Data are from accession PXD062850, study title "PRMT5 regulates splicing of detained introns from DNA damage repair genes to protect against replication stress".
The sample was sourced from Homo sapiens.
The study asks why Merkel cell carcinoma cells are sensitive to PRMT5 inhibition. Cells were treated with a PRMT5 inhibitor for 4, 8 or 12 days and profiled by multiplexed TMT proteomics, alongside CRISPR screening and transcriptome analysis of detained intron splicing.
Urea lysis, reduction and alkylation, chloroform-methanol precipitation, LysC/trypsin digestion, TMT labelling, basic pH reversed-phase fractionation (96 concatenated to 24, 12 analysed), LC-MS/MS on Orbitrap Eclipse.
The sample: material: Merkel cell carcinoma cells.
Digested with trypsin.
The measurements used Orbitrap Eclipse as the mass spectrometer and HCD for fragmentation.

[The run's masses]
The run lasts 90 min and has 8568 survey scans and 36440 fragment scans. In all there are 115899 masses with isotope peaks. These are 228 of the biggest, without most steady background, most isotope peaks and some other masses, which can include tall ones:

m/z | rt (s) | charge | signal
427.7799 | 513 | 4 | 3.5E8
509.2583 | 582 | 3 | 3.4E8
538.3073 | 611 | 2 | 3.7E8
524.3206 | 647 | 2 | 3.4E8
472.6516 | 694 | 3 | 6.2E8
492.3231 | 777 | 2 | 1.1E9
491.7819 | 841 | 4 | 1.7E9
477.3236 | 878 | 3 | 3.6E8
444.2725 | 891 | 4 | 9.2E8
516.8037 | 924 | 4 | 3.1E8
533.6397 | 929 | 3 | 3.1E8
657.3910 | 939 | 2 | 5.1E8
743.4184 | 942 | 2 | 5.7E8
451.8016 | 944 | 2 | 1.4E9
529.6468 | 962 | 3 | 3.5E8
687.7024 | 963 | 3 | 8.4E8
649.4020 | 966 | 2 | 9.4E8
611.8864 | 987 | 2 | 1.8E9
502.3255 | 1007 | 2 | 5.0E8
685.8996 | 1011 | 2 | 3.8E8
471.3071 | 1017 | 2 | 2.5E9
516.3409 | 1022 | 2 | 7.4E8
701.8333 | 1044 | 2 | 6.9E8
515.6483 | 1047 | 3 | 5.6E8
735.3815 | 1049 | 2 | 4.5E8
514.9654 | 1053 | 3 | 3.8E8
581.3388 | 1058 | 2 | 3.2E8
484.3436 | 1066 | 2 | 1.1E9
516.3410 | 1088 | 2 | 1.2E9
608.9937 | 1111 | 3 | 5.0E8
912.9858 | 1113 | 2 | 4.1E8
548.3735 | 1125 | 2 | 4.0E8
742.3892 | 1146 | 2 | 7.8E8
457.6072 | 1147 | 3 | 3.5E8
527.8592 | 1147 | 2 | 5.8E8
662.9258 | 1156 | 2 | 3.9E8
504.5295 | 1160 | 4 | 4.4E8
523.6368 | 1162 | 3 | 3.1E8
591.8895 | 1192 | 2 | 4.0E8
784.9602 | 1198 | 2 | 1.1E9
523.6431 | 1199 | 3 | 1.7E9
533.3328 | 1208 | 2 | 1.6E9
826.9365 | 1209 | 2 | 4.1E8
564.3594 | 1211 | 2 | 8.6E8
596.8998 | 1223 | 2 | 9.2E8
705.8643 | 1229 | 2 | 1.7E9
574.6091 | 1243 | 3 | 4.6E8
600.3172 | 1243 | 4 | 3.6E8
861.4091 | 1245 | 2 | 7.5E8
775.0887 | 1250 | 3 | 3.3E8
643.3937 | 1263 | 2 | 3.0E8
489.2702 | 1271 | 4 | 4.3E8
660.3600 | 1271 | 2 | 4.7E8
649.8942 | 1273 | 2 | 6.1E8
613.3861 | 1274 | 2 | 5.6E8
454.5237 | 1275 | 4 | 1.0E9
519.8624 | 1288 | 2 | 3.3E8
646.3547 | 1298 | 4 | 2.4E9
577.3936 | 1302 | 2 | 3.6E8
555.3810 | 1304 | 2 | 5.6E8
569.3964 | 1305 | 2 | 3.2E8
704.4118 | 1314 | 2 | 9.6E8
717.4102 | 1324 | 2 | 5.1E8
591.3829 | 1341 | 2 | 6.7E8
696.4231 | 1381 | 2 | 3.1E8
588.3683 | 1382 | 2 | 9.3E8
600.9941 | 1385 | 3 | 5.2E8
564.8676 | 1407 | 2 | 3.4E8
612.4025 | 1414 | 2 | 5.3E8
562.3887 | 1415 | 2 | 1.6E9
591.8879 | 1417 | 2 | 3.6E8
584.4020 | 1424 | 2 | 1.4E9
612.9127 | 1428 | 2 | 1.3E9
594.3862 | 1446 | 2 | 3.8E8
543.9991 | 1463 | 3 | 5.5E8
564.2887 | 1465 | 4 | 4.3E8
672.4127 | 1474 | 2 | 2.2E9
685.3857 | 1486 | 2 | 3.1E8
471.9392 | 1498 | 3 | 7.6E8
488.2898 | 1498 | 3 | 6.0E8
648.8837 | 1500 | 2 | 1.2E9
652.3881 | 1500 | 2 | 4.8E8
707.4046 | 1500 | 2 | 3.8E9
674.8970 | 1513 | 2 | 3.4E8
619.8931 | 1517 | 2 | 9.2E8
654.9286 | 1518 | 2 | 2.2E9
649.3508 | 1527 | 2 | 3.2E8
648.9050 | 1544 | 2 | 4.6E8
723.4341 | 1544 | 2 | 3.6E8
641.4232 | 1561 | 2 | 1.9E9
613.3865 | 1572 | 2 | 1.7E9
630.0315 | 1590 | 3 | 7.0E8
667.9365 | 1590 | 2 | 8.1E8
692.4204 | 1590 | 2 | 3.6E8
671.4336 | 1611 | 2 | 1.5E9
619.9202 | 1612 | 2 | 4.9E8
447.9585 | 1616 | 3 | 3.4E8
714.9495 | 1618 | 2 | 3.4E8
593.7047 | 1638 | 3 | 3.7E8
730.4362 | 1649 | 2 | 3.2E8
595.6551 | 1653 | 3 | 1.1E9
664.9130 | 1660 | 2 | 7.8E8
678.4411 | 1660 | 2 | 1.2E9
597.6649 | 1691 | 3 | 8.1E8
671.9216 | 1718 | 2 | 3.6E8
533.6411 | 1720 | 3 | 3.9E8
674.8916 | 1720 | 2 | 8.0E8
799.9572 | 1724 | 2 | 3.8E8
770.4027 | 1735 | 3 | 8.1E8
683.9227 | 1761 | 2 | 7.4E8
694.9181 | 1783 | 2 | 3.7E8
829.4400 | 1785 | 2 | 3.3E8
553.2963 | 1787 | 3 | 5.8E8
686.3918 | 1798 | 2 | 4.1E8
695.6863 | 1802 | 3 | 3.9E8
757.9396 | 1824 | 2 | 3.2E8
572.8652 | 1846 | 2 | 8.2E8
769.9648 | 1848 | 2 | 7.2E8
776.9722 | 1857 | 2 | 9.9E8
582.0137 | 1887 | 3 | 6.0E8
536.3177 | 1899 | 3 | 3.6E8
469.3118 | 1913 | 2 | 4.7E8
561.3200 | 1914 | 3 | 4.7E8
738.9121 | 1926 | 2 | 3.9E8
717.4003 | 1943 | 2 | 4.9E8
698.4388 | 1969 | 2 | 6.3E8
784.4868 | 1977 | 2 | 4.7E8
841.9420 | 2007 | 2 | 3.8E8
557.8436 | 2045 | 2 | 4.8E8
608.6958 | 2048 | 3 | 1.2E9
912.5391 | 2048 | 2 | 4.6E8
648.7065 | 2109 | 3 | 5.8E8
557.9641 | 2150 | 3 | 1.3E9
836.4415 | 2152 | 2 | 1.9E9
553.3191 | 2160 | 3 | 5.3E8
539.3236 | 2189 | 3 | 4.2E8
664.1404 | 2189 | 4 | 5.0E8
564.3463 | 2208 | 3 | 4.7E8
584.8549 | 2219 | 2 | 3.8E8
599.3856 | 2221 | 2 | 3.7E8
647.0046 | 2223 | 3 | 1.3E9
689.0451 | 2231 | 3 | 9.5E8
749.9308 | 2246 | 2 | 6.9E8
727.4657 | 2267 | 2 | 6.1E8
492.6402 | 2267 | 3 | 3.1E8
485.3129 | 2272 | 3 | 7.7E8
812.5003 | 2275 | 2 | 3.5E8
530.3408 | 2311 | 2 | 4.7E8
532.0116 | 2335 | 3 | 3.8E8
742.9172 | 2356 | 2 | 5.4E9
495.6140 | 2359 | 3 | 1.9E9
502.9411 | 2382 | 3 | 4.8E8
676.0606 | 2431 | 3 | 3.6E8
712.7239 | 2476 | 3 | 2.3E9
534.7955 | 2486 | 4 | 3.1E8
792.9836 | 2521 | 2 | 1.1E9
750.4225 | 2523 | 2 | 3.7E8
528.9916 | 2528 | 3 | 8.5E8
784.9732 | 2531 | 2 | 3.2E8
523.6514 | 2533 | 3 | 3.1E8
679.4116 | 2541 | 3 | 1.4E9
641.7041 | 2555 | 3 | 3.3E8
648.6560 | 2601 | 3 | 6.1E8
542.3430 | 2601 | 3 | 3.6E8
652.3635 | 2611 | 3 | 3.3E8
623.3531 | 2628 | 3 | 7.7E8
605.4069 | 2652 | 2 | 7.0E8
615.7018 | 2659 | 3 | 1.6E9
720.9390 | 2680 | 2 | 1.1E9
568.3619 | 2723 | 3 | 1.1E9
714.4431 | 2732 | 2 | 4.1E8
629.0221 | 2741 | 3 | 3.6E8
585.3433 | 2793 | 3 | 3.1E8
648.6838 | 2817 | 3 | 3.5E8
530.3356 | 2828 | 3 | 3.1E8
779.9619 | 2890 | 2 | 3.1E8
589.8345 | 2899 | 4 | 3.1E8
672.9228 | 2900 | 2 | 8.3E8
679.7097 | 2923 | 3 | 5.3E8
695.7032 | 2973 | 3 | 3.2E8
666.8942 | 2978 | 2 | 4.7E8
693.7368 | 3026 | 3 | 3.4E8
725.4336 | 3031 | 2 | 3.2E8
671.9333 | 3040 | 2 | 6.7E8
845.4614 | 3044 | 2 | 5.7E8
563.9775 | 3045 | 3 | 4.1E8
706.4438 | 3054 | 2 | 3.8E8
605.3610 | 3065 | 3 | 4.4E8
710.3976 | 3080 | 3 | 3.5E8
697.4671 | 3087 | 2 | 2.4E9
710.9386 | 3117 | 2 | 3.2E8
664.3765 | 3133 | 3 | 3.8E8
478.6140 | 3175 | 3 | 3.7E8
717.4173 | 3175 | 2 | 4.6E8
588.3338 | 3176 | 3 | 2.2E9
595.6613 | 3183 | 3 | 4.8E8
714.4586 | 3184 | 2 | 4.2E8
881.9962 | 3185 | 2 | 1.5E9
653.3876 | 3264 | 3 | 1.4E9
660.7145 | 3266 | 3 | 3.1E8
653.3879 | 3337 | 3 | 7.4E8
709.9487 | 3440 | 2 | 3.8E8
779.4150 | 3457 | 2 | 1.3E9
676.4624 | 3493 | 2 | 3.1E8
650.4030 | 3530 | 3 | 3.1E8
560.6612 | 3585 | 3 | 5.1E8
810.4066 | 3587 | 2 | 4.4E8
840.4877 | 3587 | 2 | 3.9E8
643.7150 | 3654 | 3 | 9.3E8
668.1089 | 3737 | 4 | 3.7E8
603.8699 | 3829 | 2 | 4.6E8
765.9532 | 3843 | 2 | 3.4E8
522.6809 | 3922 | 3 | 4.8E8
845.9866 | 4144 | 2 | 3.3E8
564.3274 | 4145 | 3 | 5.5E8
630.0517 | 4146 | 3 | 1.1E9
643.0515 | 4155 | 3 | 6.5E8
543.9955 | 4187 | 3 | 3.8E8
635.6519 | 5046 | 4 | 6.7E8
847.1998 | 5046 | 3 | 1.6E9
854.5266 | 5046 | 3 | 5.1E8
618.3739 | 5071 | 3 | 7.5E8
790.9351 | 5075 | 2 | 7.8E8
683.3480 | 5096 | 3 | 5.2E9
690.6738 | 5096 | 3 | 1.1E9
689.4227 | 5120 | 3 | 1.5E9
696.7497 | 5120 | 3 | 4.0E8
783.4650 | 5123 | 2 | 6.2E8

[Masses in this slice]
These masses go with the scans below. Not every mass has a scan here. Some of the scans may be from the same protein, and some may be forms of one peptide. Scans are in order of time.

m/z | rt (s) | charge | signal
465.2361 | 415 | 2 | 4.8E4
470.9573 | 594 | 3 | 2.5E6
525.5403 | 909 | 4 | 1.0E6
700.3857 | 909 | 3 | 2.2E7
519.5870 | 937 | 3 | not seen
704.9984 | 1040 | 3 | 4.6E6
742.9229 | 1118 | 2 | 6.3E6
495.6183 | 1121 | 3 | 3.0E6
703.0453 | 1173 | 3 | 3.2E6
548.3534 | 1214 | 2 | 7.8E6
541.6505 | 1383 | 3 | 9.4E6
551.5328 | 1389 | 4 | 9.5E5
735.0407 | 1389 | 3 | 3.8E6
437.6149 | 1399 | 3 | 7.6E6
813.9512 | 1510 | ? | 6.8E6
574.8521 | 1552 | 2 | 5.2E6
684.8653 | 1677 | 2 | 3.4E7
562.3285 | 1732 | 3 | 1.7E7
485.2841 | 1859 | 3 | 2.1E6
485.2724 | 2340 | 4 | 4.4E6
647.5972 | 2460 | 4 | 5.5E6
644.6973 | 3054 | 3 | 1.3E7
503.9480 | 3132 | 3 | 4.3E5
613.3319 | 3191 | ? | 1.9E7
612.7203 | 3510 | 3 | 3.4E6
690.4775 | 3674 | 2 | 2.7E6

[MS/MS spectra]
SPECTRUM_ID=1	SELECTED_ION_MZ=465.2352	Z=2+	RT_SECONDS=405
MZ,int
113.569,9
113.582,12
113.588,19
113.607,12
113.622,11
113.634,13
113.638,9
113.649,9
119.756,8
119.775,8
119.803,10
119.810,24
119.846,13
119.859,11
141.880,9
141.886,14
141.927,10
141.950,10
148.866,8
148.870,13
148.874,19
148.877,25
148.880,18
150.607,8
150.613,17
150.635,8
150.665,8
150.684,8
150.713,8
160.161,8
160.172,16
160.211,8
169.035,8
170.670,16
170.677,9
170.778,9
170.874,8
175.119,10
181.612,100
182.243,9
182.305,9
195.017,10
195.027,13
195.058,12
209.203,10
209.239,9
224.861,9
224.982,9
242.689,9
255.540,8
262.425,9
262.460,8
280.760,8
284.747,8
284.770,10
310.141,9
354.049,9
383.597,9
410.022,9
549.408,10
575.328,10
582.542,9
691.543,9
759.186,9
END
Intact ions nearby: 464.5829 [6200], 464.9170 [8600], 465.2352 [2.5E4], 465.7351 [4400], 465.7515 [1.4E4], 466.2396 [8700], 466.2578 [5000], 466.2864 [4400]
Best hit: no peptide assigned

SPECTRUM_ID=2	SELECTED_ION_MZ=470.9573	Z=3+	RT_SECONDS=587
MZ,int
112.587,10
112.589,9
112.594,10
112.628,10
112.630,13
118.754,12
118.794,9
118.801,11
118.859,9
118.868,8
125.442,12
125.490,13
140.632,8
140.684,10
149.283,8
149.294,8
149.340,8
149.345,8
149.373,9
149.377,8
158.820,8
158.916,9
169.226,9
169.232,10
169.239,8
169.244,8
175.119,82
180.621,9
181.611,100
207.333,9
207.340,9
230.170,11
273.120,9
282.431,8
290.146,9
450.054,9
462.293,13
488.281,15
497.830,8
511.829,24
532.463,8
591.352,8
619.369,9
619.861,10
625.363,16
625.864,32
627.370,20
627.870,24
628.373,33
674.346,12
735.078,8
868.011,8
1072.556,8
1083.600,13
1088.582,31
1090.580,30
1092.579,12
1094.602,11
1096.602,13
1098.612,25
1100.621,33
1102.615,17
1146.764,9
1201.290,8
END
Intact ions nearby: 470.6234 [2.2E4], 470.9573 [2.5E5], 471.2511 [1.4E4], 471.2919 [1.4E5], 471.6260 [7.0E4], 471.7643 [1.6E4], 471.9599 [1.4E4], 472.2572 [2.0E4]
Best hit: (+304.21)-K(+304.21)GEVVDR
Certainty: highly likely, 95%
Source protein: Cullin-3 (CUL3, Q13618)
Explained peaks:
y1 175.12
y2-NH3 273.12
y2 290.15
b3²⁺ 462.29
y4 488.28
b4²⁺ 511.83
y6 674.35

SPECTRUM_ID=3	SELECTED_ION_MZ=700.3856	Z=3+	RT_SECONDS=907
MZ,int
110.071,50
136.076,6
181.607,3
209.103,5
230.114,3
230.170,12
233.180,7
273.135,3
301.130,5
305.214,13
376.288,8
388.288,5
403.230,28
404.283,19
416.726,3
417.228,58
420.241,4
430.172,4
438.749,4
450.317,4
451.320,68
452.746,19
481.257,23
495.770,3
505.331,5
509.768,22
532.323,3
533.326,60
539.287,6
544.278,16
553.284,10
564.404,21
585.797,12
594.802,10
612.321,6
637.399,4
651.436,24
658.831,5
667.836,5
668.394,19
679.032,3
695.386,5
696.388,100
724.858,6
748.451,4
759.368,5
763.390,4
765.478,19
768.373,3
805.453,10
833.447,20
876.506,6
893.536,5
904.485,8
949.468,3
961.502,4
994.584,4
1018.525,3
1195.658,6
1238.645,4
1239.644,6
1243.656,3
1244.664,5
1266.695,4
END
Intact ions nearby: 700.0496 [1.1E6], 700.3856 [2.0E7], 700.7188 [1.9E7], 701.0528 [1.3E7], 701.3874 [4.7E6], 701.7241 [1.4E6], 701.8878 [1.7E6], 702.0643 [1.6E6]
Best hit: (+304.21)-VEYHAGGSTQNSIK(+304.21)
Certainty: almost certain, 99%
Source protein: Adenosine kinase (ADK, P55263)
Explained peaks:
Imm-H 110.07
Imm-Y 136.08
int. HA 209.10
int. TQ 230.11
int. YH-CO 273.14
int. YH 301.13
cleaved tag 305.21
a1 376.29
b1 404.28
b4²⁺ 417.23
int. EYH 430.17
y1 451.32
b5²⁺ 452.75
b6²⁺ 481.26
a2 505.33
b7²⁺ 509.77
b2 533.33
b8-H2O²⁺ 544.28
b8²⁺ 553.28
y2 564.40
b9-H2O²⁺ 594.80
y3 651.44
b10-H2O²⁺ 658.83
b10²⁺ 667.84
a3 668.39
b3 696.39
b11²⁺ 724.86
y4-NH3 748.45
b12-H2O²⁺ 759.37
y4 765.48
b12²⁺ 768.37
a4 805.45
b4 833.45
y5-NH3 876.51
y5 893.54
b5 904.49
b6 961.50
y6 994.58
b7 1018.53
y9 1195.66
y10 1266.70

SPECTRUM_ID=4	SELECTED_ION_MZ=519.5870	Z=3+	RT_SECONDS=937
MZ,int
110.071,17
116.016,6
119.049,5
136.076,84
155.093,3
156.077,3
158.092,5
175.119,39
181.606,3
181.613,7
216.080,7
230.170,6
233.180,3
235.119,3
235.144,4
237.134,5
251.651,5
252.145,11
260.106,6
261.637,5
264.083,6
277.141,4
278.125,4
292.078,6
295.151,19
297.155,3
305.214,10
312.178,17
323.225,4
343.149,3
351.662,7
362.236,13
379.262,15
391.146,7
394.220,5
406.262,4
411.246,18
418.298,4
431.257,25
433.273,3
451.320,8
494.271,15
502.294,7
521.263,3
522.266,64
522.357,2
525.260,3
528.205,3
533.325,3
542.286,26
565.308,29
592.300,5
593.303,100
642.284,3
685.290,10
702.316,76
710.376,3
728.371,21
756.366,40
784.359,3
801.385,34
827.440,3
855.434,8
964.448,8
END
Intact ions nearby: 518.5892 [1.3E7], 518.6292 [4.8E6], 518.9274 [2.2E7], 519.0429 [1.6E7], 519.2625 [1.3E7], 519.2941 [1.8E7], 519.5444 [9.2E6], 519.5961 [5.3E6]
Best hit: (+304.21)-GC(+57.02)AYVC(+57.02)MVHR
Certainty: almost certain, 99%
Source protein: SR-related and CTD-associated factor 8 (SCAF8, Q9UPN6)
Explained peaks:
Imm-H 110.07
Imm-Y 136.08
y1-NH3 158.09
y1 175.12
int. VH 237.13
int. VC(+57.02) 260.11
int. C(+57.02)M-CO 264.08
int. C(+57.02)M 292.08
y2-NH3 295.15
cleaved tag 305.21
y2 312.18
y5-NH3²⁺ 343.15
y5²⁺ 351.66
b1 362.24
int. VC(+57.02)M 391.15
y3-NH3 394.22
y3 411.25
a2 494.27
b2 522.27
y4-NH3 525.26
int. C(+57.02)MVH 528.21
y4 542.29
a3 565.31
b3 593.30
y5-NH3 685.29
y5 702.32
a4 728.37
b4 756.37
y6-NH3 784.36
y6 801.39
a5 827.44
b5 855.43
y7 964.45

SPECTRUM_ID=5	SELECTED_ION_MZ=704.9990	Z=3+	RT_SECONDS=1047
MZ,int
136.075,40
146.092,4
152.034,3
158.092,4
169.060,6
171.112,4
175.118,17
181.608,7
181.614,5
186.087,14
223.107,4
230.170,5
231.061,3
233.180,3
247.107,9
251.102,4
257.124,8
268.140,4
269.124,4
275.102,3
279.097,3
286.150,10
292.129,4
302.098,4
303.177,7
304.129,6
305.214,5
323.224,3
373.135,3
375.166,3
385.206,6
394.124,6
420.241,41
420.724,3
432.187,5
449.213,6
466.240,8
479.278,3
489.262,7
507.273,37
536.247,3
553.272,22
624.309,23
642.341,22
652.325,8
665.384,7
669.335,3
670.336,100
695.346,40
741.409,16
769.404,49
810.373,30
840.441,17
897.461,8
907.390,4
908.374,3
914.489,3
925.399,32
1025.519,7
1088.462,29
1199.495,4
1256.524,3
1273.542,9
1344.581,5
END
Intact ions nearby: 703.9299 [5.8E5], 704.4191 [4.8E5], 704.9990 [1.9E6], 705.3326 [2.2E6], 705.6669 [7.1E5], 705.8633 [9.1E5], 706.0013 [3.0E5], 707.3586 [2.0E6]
Best hit: (+304.21)-N(+0.98)SYVAGQYDDAASYQR
Certainty: almost certain, 99%
Source protein: Glucose-6-phosphate 1-dehydrogenase (G6PD, P11413)
Explained peaks:
Imm-Y 136.08
y1-NH3 158.09
int. VA 171.11
y1 175.12
int. GQ 186.09
int. SY-CO 223.11
int. DD 231.06
int. SY 251.10
int. AGQ 257.12
int. YD 279.10
y2-NH3 286.15
int. QY 292.13
int. DDA 302.10
y2 303.18
cleaved tag 305.21
int. DDAA 373.14
int. YDD 394.12
b1 420.24
y3-NH3 449.21
y3 466.24
a2 479.28
b2-H2O 489.26
b2 507.27
y4-NH3 536.25
y4 553.27
y5 624.31
a3 642.34
b3-H2O 652.33
b3 670.34
y6 695.35
a4 741.41
b4 769.40
y7 810.37
b5 840.44
b6 897.46
y8-H2O 907.39
y8-NH3 908.37
y8 925.40
b7 1025.52
y9 1088.46
y10-NH3 1199.50
y11-NH3 1256.52
y11 1273.54
y12 1344.58

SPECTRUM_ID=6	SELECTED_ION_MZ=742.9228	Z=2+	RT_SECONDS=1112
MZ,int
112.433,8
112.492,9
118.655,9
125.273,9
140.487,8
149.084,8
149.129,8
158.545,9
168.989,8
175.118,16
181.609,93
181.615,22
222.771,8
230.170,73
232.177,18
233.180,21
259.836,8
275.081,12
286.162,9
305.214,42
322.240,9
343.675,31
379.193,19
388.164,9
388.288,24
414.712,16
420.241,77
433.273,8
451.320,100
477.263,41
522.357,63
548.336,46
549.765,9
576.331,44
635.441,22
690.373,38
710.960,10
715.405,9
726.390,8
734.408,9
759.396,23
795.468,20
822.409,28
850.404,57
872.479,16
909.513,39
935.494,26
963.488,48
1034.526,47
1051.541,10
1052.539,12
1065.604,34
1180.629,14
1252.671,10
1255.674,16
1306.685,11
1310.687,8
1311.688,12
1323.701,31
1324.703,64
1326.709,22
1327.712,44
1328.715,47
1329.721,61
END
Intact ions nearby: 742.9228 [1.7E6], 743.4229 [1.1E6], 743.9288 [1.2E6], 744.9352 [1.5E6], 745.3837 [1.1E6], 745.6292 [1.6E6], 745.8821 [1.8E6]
Best hit: (+304.21)-DGVNC(+57.02)LAK(+304.21)
Certainty: almost certain, 99%
Source protein: DDB1- and CUL4-associated factor 13 (DCAF13, Q9NV06)
Explained peaks:
int. NC(+57.02) 275.08
cleaved tag 305.21
int. NC(+57.02)L 388.16
b1 420.24
y1 451.32
b2 477.26
y2 522.36
a3 548.34
b3 576.33
y3 635.44
b4 690.37
p-NH3²⁺ 734.41
y4 795.47
a5 822.41
b5 850.40
y5 909.51
a6 935.49
b6 963.49
b7 1034.53
y7 1065.60

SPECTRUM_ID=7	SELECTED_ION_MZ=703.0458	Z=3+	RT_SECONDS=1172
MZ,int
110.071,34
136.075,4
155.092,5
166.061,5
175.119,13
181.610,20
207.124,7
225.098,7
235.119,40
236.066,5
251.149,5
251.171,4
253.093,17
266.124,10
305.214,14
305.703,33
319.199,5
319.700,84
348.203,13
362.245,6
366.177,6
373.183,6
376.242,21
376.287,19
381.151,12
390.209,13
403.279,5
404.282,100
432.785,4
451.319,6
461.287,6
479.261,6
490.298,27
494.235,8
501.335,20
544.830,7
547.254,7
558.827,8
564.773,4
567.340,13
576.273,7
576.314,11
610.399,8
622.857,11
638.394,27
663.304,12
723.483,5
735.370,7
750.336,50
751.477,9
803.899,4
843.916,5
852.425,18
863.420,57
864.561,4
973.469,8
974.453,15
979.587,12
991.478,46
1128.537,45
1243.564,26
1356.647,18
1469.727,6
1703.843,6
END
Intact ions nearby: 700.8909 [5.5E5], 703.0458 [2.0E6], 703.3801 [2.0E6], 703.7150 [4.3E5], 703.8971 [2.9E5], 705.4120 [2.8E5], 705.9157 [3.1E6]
Best hit: (+304.21)-VPHLIDHQISSGENTR
Certainty: almost certain, 99%
Source protein: SR-related and CTD-associated factor 8 (SCAF8, Q9UPN6)
Explained peaks:
Imm-H 110.07
y1 175.12
int. PH-CO 207.12
int. DH-CO 225.10
int. PH 235.12
int. HL 251.15
int. DH 253.09
int. HQ 266.12
cleaved tag 305.21
b3²⁺ 319.70
int. PHL 348.20
int. IDH 366.18
y3-NH3 373.18
b4²⁺ 376.24
a1 376.29
int. DHQ 381.15
y3 390.21
b1 404.28
b5²⁺ 432.79
int. PHLI 461.29
int. HLID 479.26
b6²⁺ 490.30
int. IDHQ 494.24
b2 501.34
b7²⁺ 558.83
y10²⁺ 564.77
y5 576.27
int. PHLID 576.31
a3 610.40
b8²⁺ 622.86
b3 638.39
y6 663.30
a4 723.48
y13²⁺ 735.37
y7 750.34
b4 751.48
y14²⁺ 803.90
y15-NH3²⁺ 843.92
y15²⁺ 852.43
y8 863.42
b5 864.56
y9-H2O 973.47
y9-NH3 974.45
b6 979.59
y9 991.48
y10 1128.54
y11 1243.56
y12 1356.65
y13 1469.73
y15 1703.84

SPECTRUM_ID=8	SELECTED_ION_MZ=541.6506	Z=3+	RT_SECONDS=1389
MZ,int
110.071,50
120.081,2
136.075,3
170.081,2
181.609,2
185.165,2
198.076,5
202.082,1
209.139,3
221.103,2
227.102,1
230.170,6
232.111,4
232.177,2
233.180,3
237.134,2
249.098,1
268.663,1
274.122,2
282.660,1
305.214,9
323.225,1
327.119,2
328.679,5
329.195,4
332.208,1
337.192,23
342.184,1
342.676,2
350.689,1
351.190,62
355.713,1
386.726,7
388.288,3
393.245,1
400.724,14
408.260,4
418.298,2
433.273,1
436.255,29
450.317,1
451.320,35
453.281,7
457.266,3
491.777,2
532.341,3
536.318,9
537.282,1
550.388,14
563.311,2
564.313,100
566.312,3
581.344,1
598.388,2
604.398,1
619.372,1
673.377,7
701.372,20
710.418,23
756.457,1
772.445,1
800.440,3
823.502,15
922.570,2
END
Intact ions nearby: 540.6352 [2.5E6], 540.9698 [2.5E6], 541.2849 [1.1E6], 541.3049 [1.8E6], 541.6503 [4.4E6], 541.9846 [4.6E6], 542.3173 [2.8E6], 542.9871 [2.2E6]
Best hit: (+304.21)-MQHVIC(+57.02)VK(+304.21)
Certainty: almost certain, 99%
Source protein: DDB1- and CUL4-associated factor 13 (DCAF13, Q9NV06)
Explained peaks:
Imm-H 110.07
int. HV-CO 209.14
int. HV 237.13
int. IC(+57.02) 274.12
cleaved tag 305.21
b3-H2O²⁺ 342.18
b3-NH3²⁺ 342.68
b3²⁺ 351.19
y3²⁺ 355.71
b4²⁺ 400.72
a1 408.26
b1 436.26
y1 451.32
b5²⁺ 457.27
a2 536.32
b6²⁺ 537.28
y2 550.39
b2 564.31
a3 673.38
b3 701.37
y3 710.42
a4 772.45
b4 800.44
y4 823.50
y5 922.57

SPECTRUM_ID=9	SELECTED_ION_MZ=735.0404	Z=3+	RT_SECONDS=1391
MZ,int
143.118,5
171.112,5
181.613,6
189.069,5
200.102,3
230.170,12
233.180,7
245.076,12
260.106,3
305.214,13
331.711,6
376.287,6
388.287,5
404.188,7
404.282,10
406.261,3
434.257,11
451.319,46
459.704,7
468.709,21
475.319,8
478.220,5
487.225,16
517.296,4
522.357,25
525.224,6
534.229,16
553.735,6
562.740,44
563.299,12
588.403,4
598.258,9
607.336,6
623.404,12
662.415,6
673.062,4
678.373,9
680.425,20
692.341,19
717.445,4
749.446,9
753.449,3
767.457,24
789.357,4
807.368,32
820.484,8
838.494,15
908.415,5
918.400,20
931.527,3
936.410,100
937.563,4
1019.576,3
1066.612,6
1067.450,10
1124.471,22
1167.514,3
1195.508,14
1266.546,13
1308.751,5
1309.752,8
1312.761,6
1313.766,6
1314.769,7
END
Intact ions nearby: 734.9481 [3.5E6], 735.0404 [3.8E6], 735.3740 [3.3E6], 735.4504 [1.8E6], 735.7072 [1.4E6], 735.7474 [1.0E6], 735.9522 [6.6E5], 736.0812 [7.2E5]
Best hit: (+304.21)-EEEDEMGAAVASGTAK(+304.21)
Certainty: almost certain, 99%
Source protein: Phosphatidylinositol 4-kinase beta (PI4KB, Q9UBF8)
Explained peaks:
int. AV-CO 143.12
int. AV 171.11
int. MG 189.07
int. GAA 200.10
int. ED 245.08
int. MGA 260.11
cleaved tag 305.21
y4-H2O²⁺ 331.71
a1 406.26
b1 434.26
y1 451.32
y2 522.36
b2 563.30
y3 623.40
y4-H2O 662.42
y4 680.43
b3 692.34
y5-H2O 749.45
y5 767.46
b4-H2O 789.36
b4 807.37
y6-H2O 820.48
y6 838.49
a5 908.42
b5-H2O 918.40
b5 936.41
y7 937.56
b6 1067.45
b7 1124.47
a8 1167.51
b8 1195.51
b9 1266.55

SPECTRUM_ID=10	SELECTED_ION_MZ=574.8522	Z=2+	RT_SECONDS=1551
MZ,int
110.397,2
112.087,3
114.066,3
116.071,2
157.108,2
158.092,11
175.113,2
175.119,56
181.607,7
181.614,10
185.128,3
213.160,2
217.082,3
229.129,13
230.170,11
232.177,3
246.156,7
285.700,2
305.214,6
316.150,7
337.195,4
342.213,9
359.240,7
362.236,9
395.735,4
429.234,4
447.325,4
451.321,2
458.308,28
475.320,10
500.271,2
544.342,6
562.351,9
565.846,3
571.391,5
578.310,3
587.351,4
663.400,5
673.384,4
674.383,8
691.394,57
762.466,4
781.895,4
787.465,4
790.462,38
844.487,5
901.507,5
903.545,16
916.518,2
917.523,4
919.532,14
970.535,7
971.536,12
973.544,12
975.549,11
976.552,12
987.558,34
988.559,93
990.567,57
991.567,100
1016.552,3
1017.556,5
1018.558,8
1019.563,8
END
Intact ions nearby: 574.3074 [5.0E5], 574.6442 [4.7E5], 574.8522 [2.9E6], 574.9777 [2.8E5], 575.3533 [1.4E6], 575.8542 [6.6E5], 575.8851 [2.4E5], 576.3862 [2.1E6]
Best hit: (+304.21)-GISEVLAR
Certainty: almost certain, 99%
Source protein: Mitofusin-2 (MFN2, O95140)
Explained peaks:
Imm-R-NH3 112.09
y1-H2O 157.11
y1-NH3 158.09
y1 175.12
y2-NH3 229.13
y2 246.16
cleaved tag 305.21
int. SEV 316.15
y3-NH3 342.21
y3 359.24
b1 362.24
int. ISEV 429.23
a2 447.33
y4 458.31
b2 475.32
b3-H2O 544.34
b3 562.35
p-H2O²⁺ 565.85
y5 587.35
a4 663.40
b4-H2O 673.38
y6 674.38
b4 691.39
a5 762.47
y7 787.47
b5 790.46
b6 903.55

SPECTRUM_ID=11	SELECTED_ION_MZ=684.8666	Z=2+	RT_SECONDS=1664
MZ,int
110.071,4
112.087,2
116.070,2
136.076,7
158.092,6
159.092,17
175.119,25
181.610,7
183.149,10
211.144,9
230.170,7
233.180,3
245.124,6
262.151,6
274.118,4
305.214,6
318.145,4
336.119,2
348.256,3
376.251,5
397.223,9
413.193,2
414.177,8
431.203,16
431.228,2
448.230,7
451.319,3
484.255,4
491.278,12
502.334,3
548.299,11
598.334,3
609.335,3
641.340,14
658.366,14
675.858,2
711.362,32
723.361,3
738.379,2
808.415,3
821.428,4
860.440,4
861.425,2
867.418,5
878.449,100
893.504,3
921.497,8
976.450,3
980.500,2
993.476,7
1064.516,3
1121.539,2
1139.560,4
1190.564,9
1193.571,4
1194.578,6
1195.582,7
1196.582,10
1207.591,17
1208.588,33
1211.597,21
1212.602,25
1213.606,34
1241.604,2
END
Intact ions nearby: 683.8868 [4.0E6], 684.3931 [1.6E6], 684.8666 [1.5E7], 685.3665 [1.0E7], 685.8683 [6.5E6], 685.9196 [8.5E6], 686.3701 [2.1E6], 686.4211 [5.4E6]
Best hit: (+304.21)-ADGYPIWSR
Certainty: almost certain, 99%
Source protein: Telomeric repeat-binding factor 2-interacting protein 1 (TERF2IP, Q9NYB0)
Explained peaks:
Imm-R-NH3 112.09
Imm-Y 136.08
y1-NH3 158.09
Imm-W 159.09
y1 175.12
int. PI-CO 183.15
int. PI 211.14
y2-NH3 245.12
y2 262.15
int. WS 274.12
cleaved tag 305.21
int. GYP 318.15
int. DGY 336.12
a1 348.26
b1 376.25
int. PIW 397.22
y3-NH3 431.20
int. GYPI 431.23
y3 448.23
int. PIWS 484.26
b2 491.28
b3 548.30
y5-NH3 641.34
y5 658.37
p-H2O²⁺ 675.86
b4 711.36
b5 808.42
y6 821.43
y7-H2O 860.44
y7-NH3 861.43
y7 878.45
a6 893.50
b6 921.50
y8-NH3 976.45
y8 993.48

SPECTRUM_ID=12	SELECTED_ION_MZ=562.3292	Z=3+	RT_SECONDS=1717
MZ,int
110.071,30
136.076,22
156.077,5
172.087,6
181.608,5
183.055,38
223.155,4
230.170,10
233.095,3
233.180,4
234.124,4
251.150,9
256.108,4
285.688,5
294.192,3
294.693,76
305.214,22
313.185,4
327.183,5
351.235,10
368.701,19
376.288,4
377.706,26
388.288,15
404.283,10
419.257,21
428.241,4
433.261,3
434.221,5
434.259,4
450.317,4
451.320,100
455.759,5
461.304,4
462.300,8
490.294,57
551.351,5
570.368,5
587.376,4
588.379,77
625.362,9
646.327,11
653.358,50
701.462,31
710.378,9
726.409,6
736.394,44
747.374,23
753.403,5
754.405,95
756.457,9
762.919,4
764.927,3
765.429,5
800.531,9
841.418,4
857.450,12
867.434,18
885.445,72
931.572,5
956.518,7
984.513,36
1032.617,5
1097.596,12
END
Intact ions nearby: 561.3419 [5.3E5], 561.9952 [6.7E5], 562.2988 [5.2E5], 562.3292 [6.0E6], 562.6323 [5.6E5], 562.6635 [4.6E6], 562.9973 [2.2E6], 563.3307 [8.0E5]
Best hit: (+304.21)-NAYTMVLHK(+304.21)
Certainty: almost certain, 99%
Source protein: Cullin-3 (CUL3, Q13618)
Explained peaks:
Imm-H 110.07
Imm-Y 136.08
int. LH-CO 223.16
int. TM 233.10
int. LH 251.15
y2²⁺ 294.69
cleaved tag 305.21
y3²⁺ 351.24
b1 419.26
y1 451.32
a2 462.30
b2 490.29
y2-H2O 570.37
y2 588.38
a3 625.36
b3 653.36
y3 701.46
a4 726.41
b4-H2O 736.39
b4 754.41
y4 800.53
a5 857.45
b5-H2O 867.43
b5 885.45
y5 931.57
a6 956.52
b6 984.51
y6 1032.62
b7 1097.60

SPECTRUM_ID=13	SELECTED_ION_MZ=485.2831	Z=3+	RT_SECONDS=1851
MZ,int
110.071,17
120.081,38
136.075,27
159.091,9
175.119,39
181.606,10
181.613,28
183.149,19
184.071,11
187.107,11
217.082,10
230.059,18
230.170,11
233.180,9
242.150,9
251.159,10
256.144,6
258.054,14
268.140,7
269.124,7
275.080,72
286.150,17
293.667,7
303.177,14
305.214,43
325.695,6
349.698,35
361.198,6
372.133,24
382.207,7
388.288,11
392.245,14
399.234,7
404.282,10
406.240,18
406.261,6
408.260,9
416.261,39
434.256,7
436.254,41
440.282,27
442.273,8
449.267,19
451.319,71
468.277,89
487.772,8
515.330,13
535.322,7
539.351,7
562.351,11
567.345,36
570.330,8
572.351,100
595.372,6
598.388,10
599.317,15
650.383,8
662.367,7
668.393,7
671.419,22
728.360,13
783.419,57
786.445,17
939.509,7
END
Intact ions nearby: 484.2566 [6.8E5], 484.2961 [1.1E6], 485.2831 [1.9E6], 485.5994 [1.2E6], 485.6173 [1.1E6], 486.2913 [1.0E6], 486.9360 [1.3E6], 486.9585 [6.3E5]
Best hit: (+304.21)-YVTDVGVLQR
Certainty: almost certain, 99%
Source protein: Cell division control protein 45 homolog (CDC45, O75419)
Explained peaks:
Imm-Y 136.08
y1 175.12
int. TD 217.08
int. LQ 242.15
y2-NH3 286.15
y2 303.18
cleaved tag 305.21
y3-NH3 399.23
y3 416.26
a1 440.28
b1 468.28
y4 515.33
a2 539.35
b2 567.35
y5 572.35
b3-H2O 650.38
b3 668.39
y6 671.42
b4 783.42
y7 786.45
b6 939.51

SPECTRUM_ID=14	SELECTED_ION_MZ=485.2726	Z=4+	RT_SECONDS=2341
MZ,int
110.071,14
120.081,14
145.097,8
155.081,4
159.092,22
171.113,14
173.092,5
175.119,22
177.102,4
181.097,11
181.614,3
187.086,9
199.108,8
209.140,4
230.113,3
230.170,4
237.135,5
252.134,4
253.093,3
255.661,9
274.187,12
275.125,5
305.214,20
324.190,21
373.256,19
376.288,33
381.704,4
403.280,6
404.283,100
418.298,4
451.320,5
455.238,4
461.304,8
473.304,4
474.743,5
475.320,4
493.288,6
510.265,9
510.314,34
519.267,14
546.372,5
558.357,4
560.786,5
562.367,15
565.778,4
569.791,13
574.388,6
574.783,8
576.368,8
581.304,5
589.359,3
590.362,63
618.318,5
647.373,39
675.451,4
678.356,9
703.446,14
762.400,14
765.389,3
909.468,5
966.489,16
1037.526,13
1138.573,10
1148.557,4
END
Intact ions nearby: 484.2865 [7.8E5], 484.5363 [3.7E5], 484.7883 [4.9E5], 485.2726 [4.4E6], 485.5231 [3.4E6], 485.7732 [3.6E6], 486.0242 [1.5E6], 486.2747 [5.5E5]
Best hit: (+304.21)-VWLPTAGFDHHVVR
Certainty: almost certain, 99%
Source protein: Phosphatidylinositol 4-kinase beta (PI4KB, Q9UBF8)
Explained peaks:
Imm-H 110.07
Imm-F 120.08
int. TA-CO 145.10
int. TA-H2O 155.08
Imm-W 159.09
int. PT-CO 171.11
int. TA 173.09
y1 175.12
int. PT-H2O 181.10
int. PT 199.11
int. HV-CO 209.14
int. TAG 230.11
int. HV 237.14
int. DH 253.09
y4²⁺ 255.66
y2 274.19
int. HH 275.13
cleaved tag 305.21
y5²⁺ 324.19
y3 373.26
a1 376.29
y6²⁺ 381.70
b1 404.28
y7²⁺ 455.24
y8-H2O²⁺ 474.74
y4-NH3 493.29
y9-H2O²⁺ 510.27
y4 510.31
y9²⁺ 519.27
y10-H2O²⁺ 560.79
a2 562.37
y10²⁺ 569.79
b2 590.36
y11²⁺ 618.32
y5 647.37
a3 675.45
b3 703.45
y6 762.40
y7 909.47
y8 966.49
y9 1037.53
y10 1138.57

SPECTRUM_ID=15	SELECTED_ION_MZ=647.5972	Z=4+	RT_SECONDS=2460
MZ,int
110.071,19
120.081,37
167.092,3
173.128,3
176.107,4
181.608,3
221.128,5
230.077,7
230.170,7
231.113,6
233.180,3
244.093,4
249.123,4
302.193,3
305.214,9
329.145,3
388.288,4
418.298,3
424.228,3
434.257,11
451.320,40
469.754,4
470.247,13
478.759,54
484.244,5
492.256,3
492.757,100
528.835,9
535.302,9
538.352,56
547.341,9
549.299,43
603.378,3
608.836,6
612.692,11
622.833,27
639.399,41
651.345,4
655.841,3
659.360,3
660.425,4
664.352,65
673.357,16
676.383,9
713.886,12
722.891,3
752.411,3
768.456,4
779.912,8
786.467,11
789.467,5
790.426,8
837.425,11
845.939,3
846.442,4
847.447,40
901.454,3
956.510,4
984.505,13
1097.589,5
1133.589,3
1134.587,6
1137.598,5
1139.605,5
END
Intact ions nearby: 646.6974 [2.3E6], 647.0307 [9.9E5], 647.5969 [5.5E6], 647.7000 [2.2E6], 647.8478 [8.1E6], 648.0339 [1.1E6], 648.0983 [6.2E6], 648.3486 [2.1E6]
Best hit: (+304.21)-EIENGHIFTVNDQFTSK(+304.21)
Certainty: almost certain, 99%
Source protein: Cullin-3 (CUL3, Q13618)
Explained peaks:
Imm-H 110.07
Imm-F 120.08
int. FT-CO 221.13
int. ND 230.08
int. FT-H2O 231.11
int. EN 244.09
int. FT 249.12
cleaved tag 305.21
int. VND 329.15
b1 434.26
y1 451.32
b6-NH3²⁺ 484.24
b6²⁺ 492.76
y2 538.35
b2 547.34
b7²⁺ 549.30
b8²⁺ 622.83
y3 639.40
b9-H2O²⁺ 664.35
b9²⁺ 673.36
b3 676.38
b10-H2O²⁺ 713.89
b10²⁺ 722.89
y4-H2O 768.46
b11²⁺ 779.91
y4 786.47
b4 790.43
b12²⁺ 837.43
b5 847.45
b13²⁺ 901.45
a6 956.51
b6 984.51
b7 1097.59

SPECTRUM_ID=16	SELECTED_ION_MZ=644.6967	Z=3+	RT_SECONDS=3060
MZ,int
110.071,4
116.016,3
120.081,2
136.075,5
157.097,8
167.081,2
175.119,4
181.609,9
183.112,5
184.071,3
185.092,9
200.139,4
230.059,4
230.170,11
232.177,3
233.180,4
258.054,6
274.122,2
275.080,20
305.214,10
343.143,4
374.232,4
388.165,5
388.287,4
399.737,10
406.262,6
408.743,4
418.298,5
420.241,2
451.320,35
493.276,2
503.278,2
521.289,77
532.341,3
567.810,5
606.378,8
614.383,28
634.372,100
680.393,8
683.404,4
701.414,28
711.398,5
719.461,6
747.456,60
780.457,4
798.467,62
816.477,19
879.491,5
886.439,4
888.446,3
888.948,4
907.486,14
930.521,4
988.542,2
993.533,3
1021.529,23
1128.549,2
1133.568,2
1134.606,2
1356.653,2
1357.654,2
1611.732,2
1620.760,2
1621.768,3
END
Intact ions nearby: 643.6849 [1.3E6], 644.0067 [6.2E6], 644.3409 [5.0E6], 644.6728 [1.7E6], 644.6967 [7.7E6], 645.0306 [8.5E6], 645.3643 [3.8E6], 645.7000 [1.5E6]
Best hit: (+304.21)-TDILC(+57.02)NLPSYK(+304.21)
Certainty: almost certain, 99%
Source protein: F-box/SPRY domain-containing protein 1 (FBXO45, P0C2W1)
Explained peaks:
Imm-Y 136.08
int. PS-CO 157.10
int. PS-H2O 167.08
int. PS 185.09
int. LC(+57.02) 274.12
int. C(+57.02)N 275.08
cleaved tag 305.21
int. LC(+57.02)N 388.17
y4²⁺ 399.74
b1 406.26
y1 451.32
b2-H2O 503.28
b2 521.29
a3 606.38
y2 614.38
b3 634.37
y3-H2O 683.40
y3 701.41
a4 719.46
b4 747.46
y4-H2O 780.46
y4 798.47
a5 879.49
b5 907.49
a6 993.53
b6 1021.53
b7 1134.61

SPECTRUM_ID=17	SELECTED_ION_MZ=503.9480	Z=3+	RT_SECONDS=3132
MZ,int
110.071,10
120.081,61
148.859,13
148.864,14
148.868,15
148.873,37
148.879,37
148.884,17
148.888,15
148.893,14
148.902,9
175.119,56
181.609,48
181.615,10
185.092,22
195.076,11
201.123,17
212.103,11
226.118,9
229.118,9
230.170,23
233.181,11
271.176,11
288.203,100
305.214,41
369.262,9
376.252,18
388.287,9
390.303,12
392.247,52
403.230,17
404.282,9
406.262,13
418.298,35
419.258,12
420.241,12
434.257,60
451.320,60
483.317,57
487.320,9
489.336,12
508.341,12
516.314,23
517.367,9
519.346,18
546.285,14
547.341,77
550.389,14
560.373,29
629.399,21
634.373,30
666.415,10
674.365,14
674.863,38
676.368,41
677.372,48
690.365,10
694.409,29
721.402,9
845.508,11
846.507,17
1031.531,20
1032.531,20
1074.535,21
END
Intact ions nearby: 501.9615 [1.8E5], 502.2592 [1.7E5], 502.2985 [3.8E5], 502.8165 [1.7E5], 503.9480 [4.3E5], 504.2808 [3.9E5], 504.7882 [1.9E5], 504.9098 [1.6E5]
Best hit: (+304.21)-SLESC(+57.02)LLDLR
Certainty: almost certain, 98%
Source protein: Protein FAM83H (FAM83H, Q6ZRV2)
Explained peaks:
y1 175.12
y2-NH3 271.18
y2 288.20
cleaved tag 305.21
b1 392.25
y3 403.23
b2-H2O 487.32
y4 516.31
y5 629.40
b3 634.37
b4 721.40

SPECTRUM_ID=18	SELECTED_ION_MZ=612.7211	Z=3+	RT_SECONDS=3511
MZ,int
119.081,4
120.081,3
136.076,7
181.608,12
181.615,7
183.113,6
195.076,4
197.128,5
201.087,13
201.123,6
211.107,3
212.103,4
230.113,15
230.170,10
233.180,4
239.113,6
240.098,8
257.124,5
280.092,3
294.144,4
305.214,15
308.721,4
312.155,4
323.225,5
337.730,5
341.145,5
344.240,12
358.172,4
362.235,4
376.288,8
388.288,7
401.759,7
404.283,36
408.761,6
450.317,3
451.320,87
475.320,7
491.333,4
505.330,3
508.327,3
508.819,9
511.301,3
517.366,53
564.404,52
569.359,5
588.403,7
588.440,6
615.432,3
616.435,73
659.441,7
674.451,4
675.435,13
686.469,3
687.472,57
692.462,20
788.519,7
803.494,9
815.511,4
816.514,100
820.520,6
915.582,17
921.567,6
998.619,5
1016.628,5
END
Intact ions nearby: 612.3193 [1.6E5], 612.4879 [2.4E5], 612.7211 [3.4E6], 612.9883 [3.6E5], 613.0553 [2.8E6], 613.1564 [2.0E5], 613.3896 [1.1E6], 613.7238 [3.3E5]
Best hit: (+304.21)-VLVAEVTQQLK(+304.21)
Certainty: almost certain, 99%
Source protein: Cullin-3 (CUL3, Q13618)
Explained peaks:
int. VT-H2O 183.11
int. AE 201.09
int. VT 201.12
int. TQ-H2O 212.10
int. TQ 230.11
int. QQ 257.12
cleaved tag 305.21
int. TQQ 358.17
a1 376.29
b1 404.28
y1 451.32
b2 517.37
y2 564.40
a3 588.44
b3 616.44
y3-H2O 674.45
y3-NH3 675.44
b4 687.47
y3 692.46
a5 788.52
y4-NH3 803.49
b5 816.51
y4 820.52
b6 915.58
y5 921.57
b7-H2O 998.62
b7 1016.63

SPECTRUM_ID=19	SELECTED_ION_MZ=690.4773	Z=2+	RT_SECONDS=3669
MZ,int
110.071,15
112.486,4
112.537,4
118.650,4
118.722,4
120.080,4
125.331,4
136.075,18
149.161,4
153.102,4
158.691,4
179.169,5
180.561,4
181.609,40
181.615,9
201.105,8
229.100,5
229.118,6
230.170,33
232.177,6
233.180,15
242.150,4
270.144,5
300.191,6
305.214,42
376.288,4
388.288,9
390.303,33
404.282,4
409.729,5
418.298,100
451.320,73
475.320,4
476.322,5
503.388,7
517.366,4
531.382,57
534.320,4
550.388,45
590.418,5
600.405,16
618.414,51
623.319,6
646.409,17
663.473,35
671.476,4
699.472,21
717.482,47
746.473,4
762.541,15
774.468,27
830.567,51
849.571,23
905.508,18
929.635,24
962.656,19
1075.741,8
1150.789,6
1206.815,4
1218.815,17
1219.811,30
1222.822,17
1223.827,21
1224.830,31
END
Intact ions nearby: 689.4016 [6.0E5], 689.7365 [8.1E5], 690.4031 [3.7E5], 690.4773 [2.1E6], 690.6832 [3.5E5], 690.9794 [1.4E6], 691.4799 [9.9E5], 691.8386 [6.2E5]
Best hit: (+304.21)-LLSVIVK(+304.21)
Certainty: highly likely, 90%
Not ruled out: (+304.21)-LLSVLVK(+304.21) [less likely, 10%]
Source protein: Phosphatidylinositol 4-kinase beta (PI4KB, Q9UBF8) (or a close relative)
Explained peaks, taking the likeliest candidate:
int. LSV 300.19
cleaved tag 305.21
a1 390.30
b1 418.30
y1 451.32
a2 503.39
b2 531.38
y2 550.39
a3 590.42
b3-H2O 600.41
b3 618.41
y3 663.47
b4-H2O 699.47
b4 717.48
y4 762.54
b5 830.57
y5 849.57
b6 929.64
y6 962.66

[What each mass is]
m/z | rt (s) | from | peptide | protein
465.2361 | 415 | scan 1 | no label | -
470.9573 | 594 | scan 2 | (+304.21)-K(+304.21)GEVVDR | CUL3
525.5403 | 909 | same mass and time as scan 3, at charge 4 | (+304.21)-VEYHAGGSTQNSIK(+304.21) | ADK
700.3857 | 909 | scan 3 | (+304.21)-VEYHAGGSTQNSIK(+304.21) | ADK
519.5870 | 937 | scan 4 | (+304.21)-GC(+57.02)AYVC(+57.02)MVHR | SCAF8
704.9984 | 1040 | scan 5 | (+304.21)-N(+0.98)SYVAGQYDDAASYQR | G6PD
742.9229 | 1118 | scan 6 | (+304.21)-DGVNC(+57.02)LAK(+304.21) | DCAF13
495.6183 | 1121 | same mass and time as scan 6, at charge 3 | (+304.21)-DGVNC(+57.02)LAK(+304.21) | DCAF13
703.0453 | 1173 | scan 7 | (+304.21)-VPHLIDHQISSGENTR | SCAF8
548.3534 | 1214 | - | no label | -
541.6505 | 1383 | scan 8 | (+304.21)-MQHVIC(+57.02)VK(+304.21) | DCAF13
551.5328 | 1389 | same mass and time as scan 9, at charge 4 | (+304.21)-EEEDEMGAAVASGTAK(+304.21) | PI4KB
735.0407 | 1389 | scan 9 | (+304.21)-EEEDEMGAAVASGTAK(+304.21) | PI4KB
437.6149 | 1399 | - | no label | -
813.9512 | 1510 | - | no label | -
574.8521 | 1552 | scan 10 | (+304.21)-GISEVLAR | MFN2
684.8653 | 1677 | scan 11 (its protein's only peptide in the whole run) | (+304.21)-ADGYPIWSR | TERF2IP (rests on one peptide)
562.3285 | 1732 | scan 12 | (+304.21)-NAYTMVLHK(+304.21) | CUL3
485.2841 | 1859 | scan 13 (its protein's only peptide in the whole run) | (+304.21)-YVTDVGVLQR | CDC45 (rests on one peptide)
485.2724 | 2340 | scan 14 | (+304.21)-VWLPTAGFDHHVVR | PI4KB
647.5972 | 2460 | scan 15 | (+304.21)-EIENGHIFTVNDQFTSK(+304.21) | CUL3
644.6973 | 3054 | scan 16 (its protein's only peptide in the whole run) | (+304.21)-TDILC(+57.02)NLPSYK(+304.21) | FBXO45 (rests on one peptide)
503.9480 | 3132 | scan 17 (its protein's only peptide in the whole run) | (+304.21)-SLESC(+57.02)LLDLR | FAM83H (rests on one peptide)
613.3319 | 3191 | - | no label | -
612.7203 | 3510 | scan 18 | (+304.21)-VLVAEVTQQLK(+304.21) | CUL3
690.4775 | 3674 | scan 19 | (+304.21)-LLSVIVK(+304.21) | PI4KB (or a close relative)

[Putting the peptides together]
- Scans 2, 12, 15 and 18: 4 peptides of Cullin-3 (CUL3, Q13618). These scans cover residues 60-68, 174-180, 652-668 and 721-731 of its 768 residues.
- Scans 4 and 7: 2 peptides of SR-related and CTD-associated factor 8 (SCAF8, Q9UPN6). These scans cover residues 513-522 and 770-785 of its 1271 residues.
- Scans 6 and 8: 2 peptides of DDB1- and CUL4-associated factor 13 (DCAF13, Q9NV06). These scans cover residues 67-74 and 325-332 of its 445 residues.
- Scans 9, 14 and 19: 3 peptides of Phosphatidylinositol 4-kinase beta (PI4KB, Q9UBF8). These scans cover residues 99-114, 367-380 and 558-564 of its 816 residues. 1 of the peptides could also come from a close relative.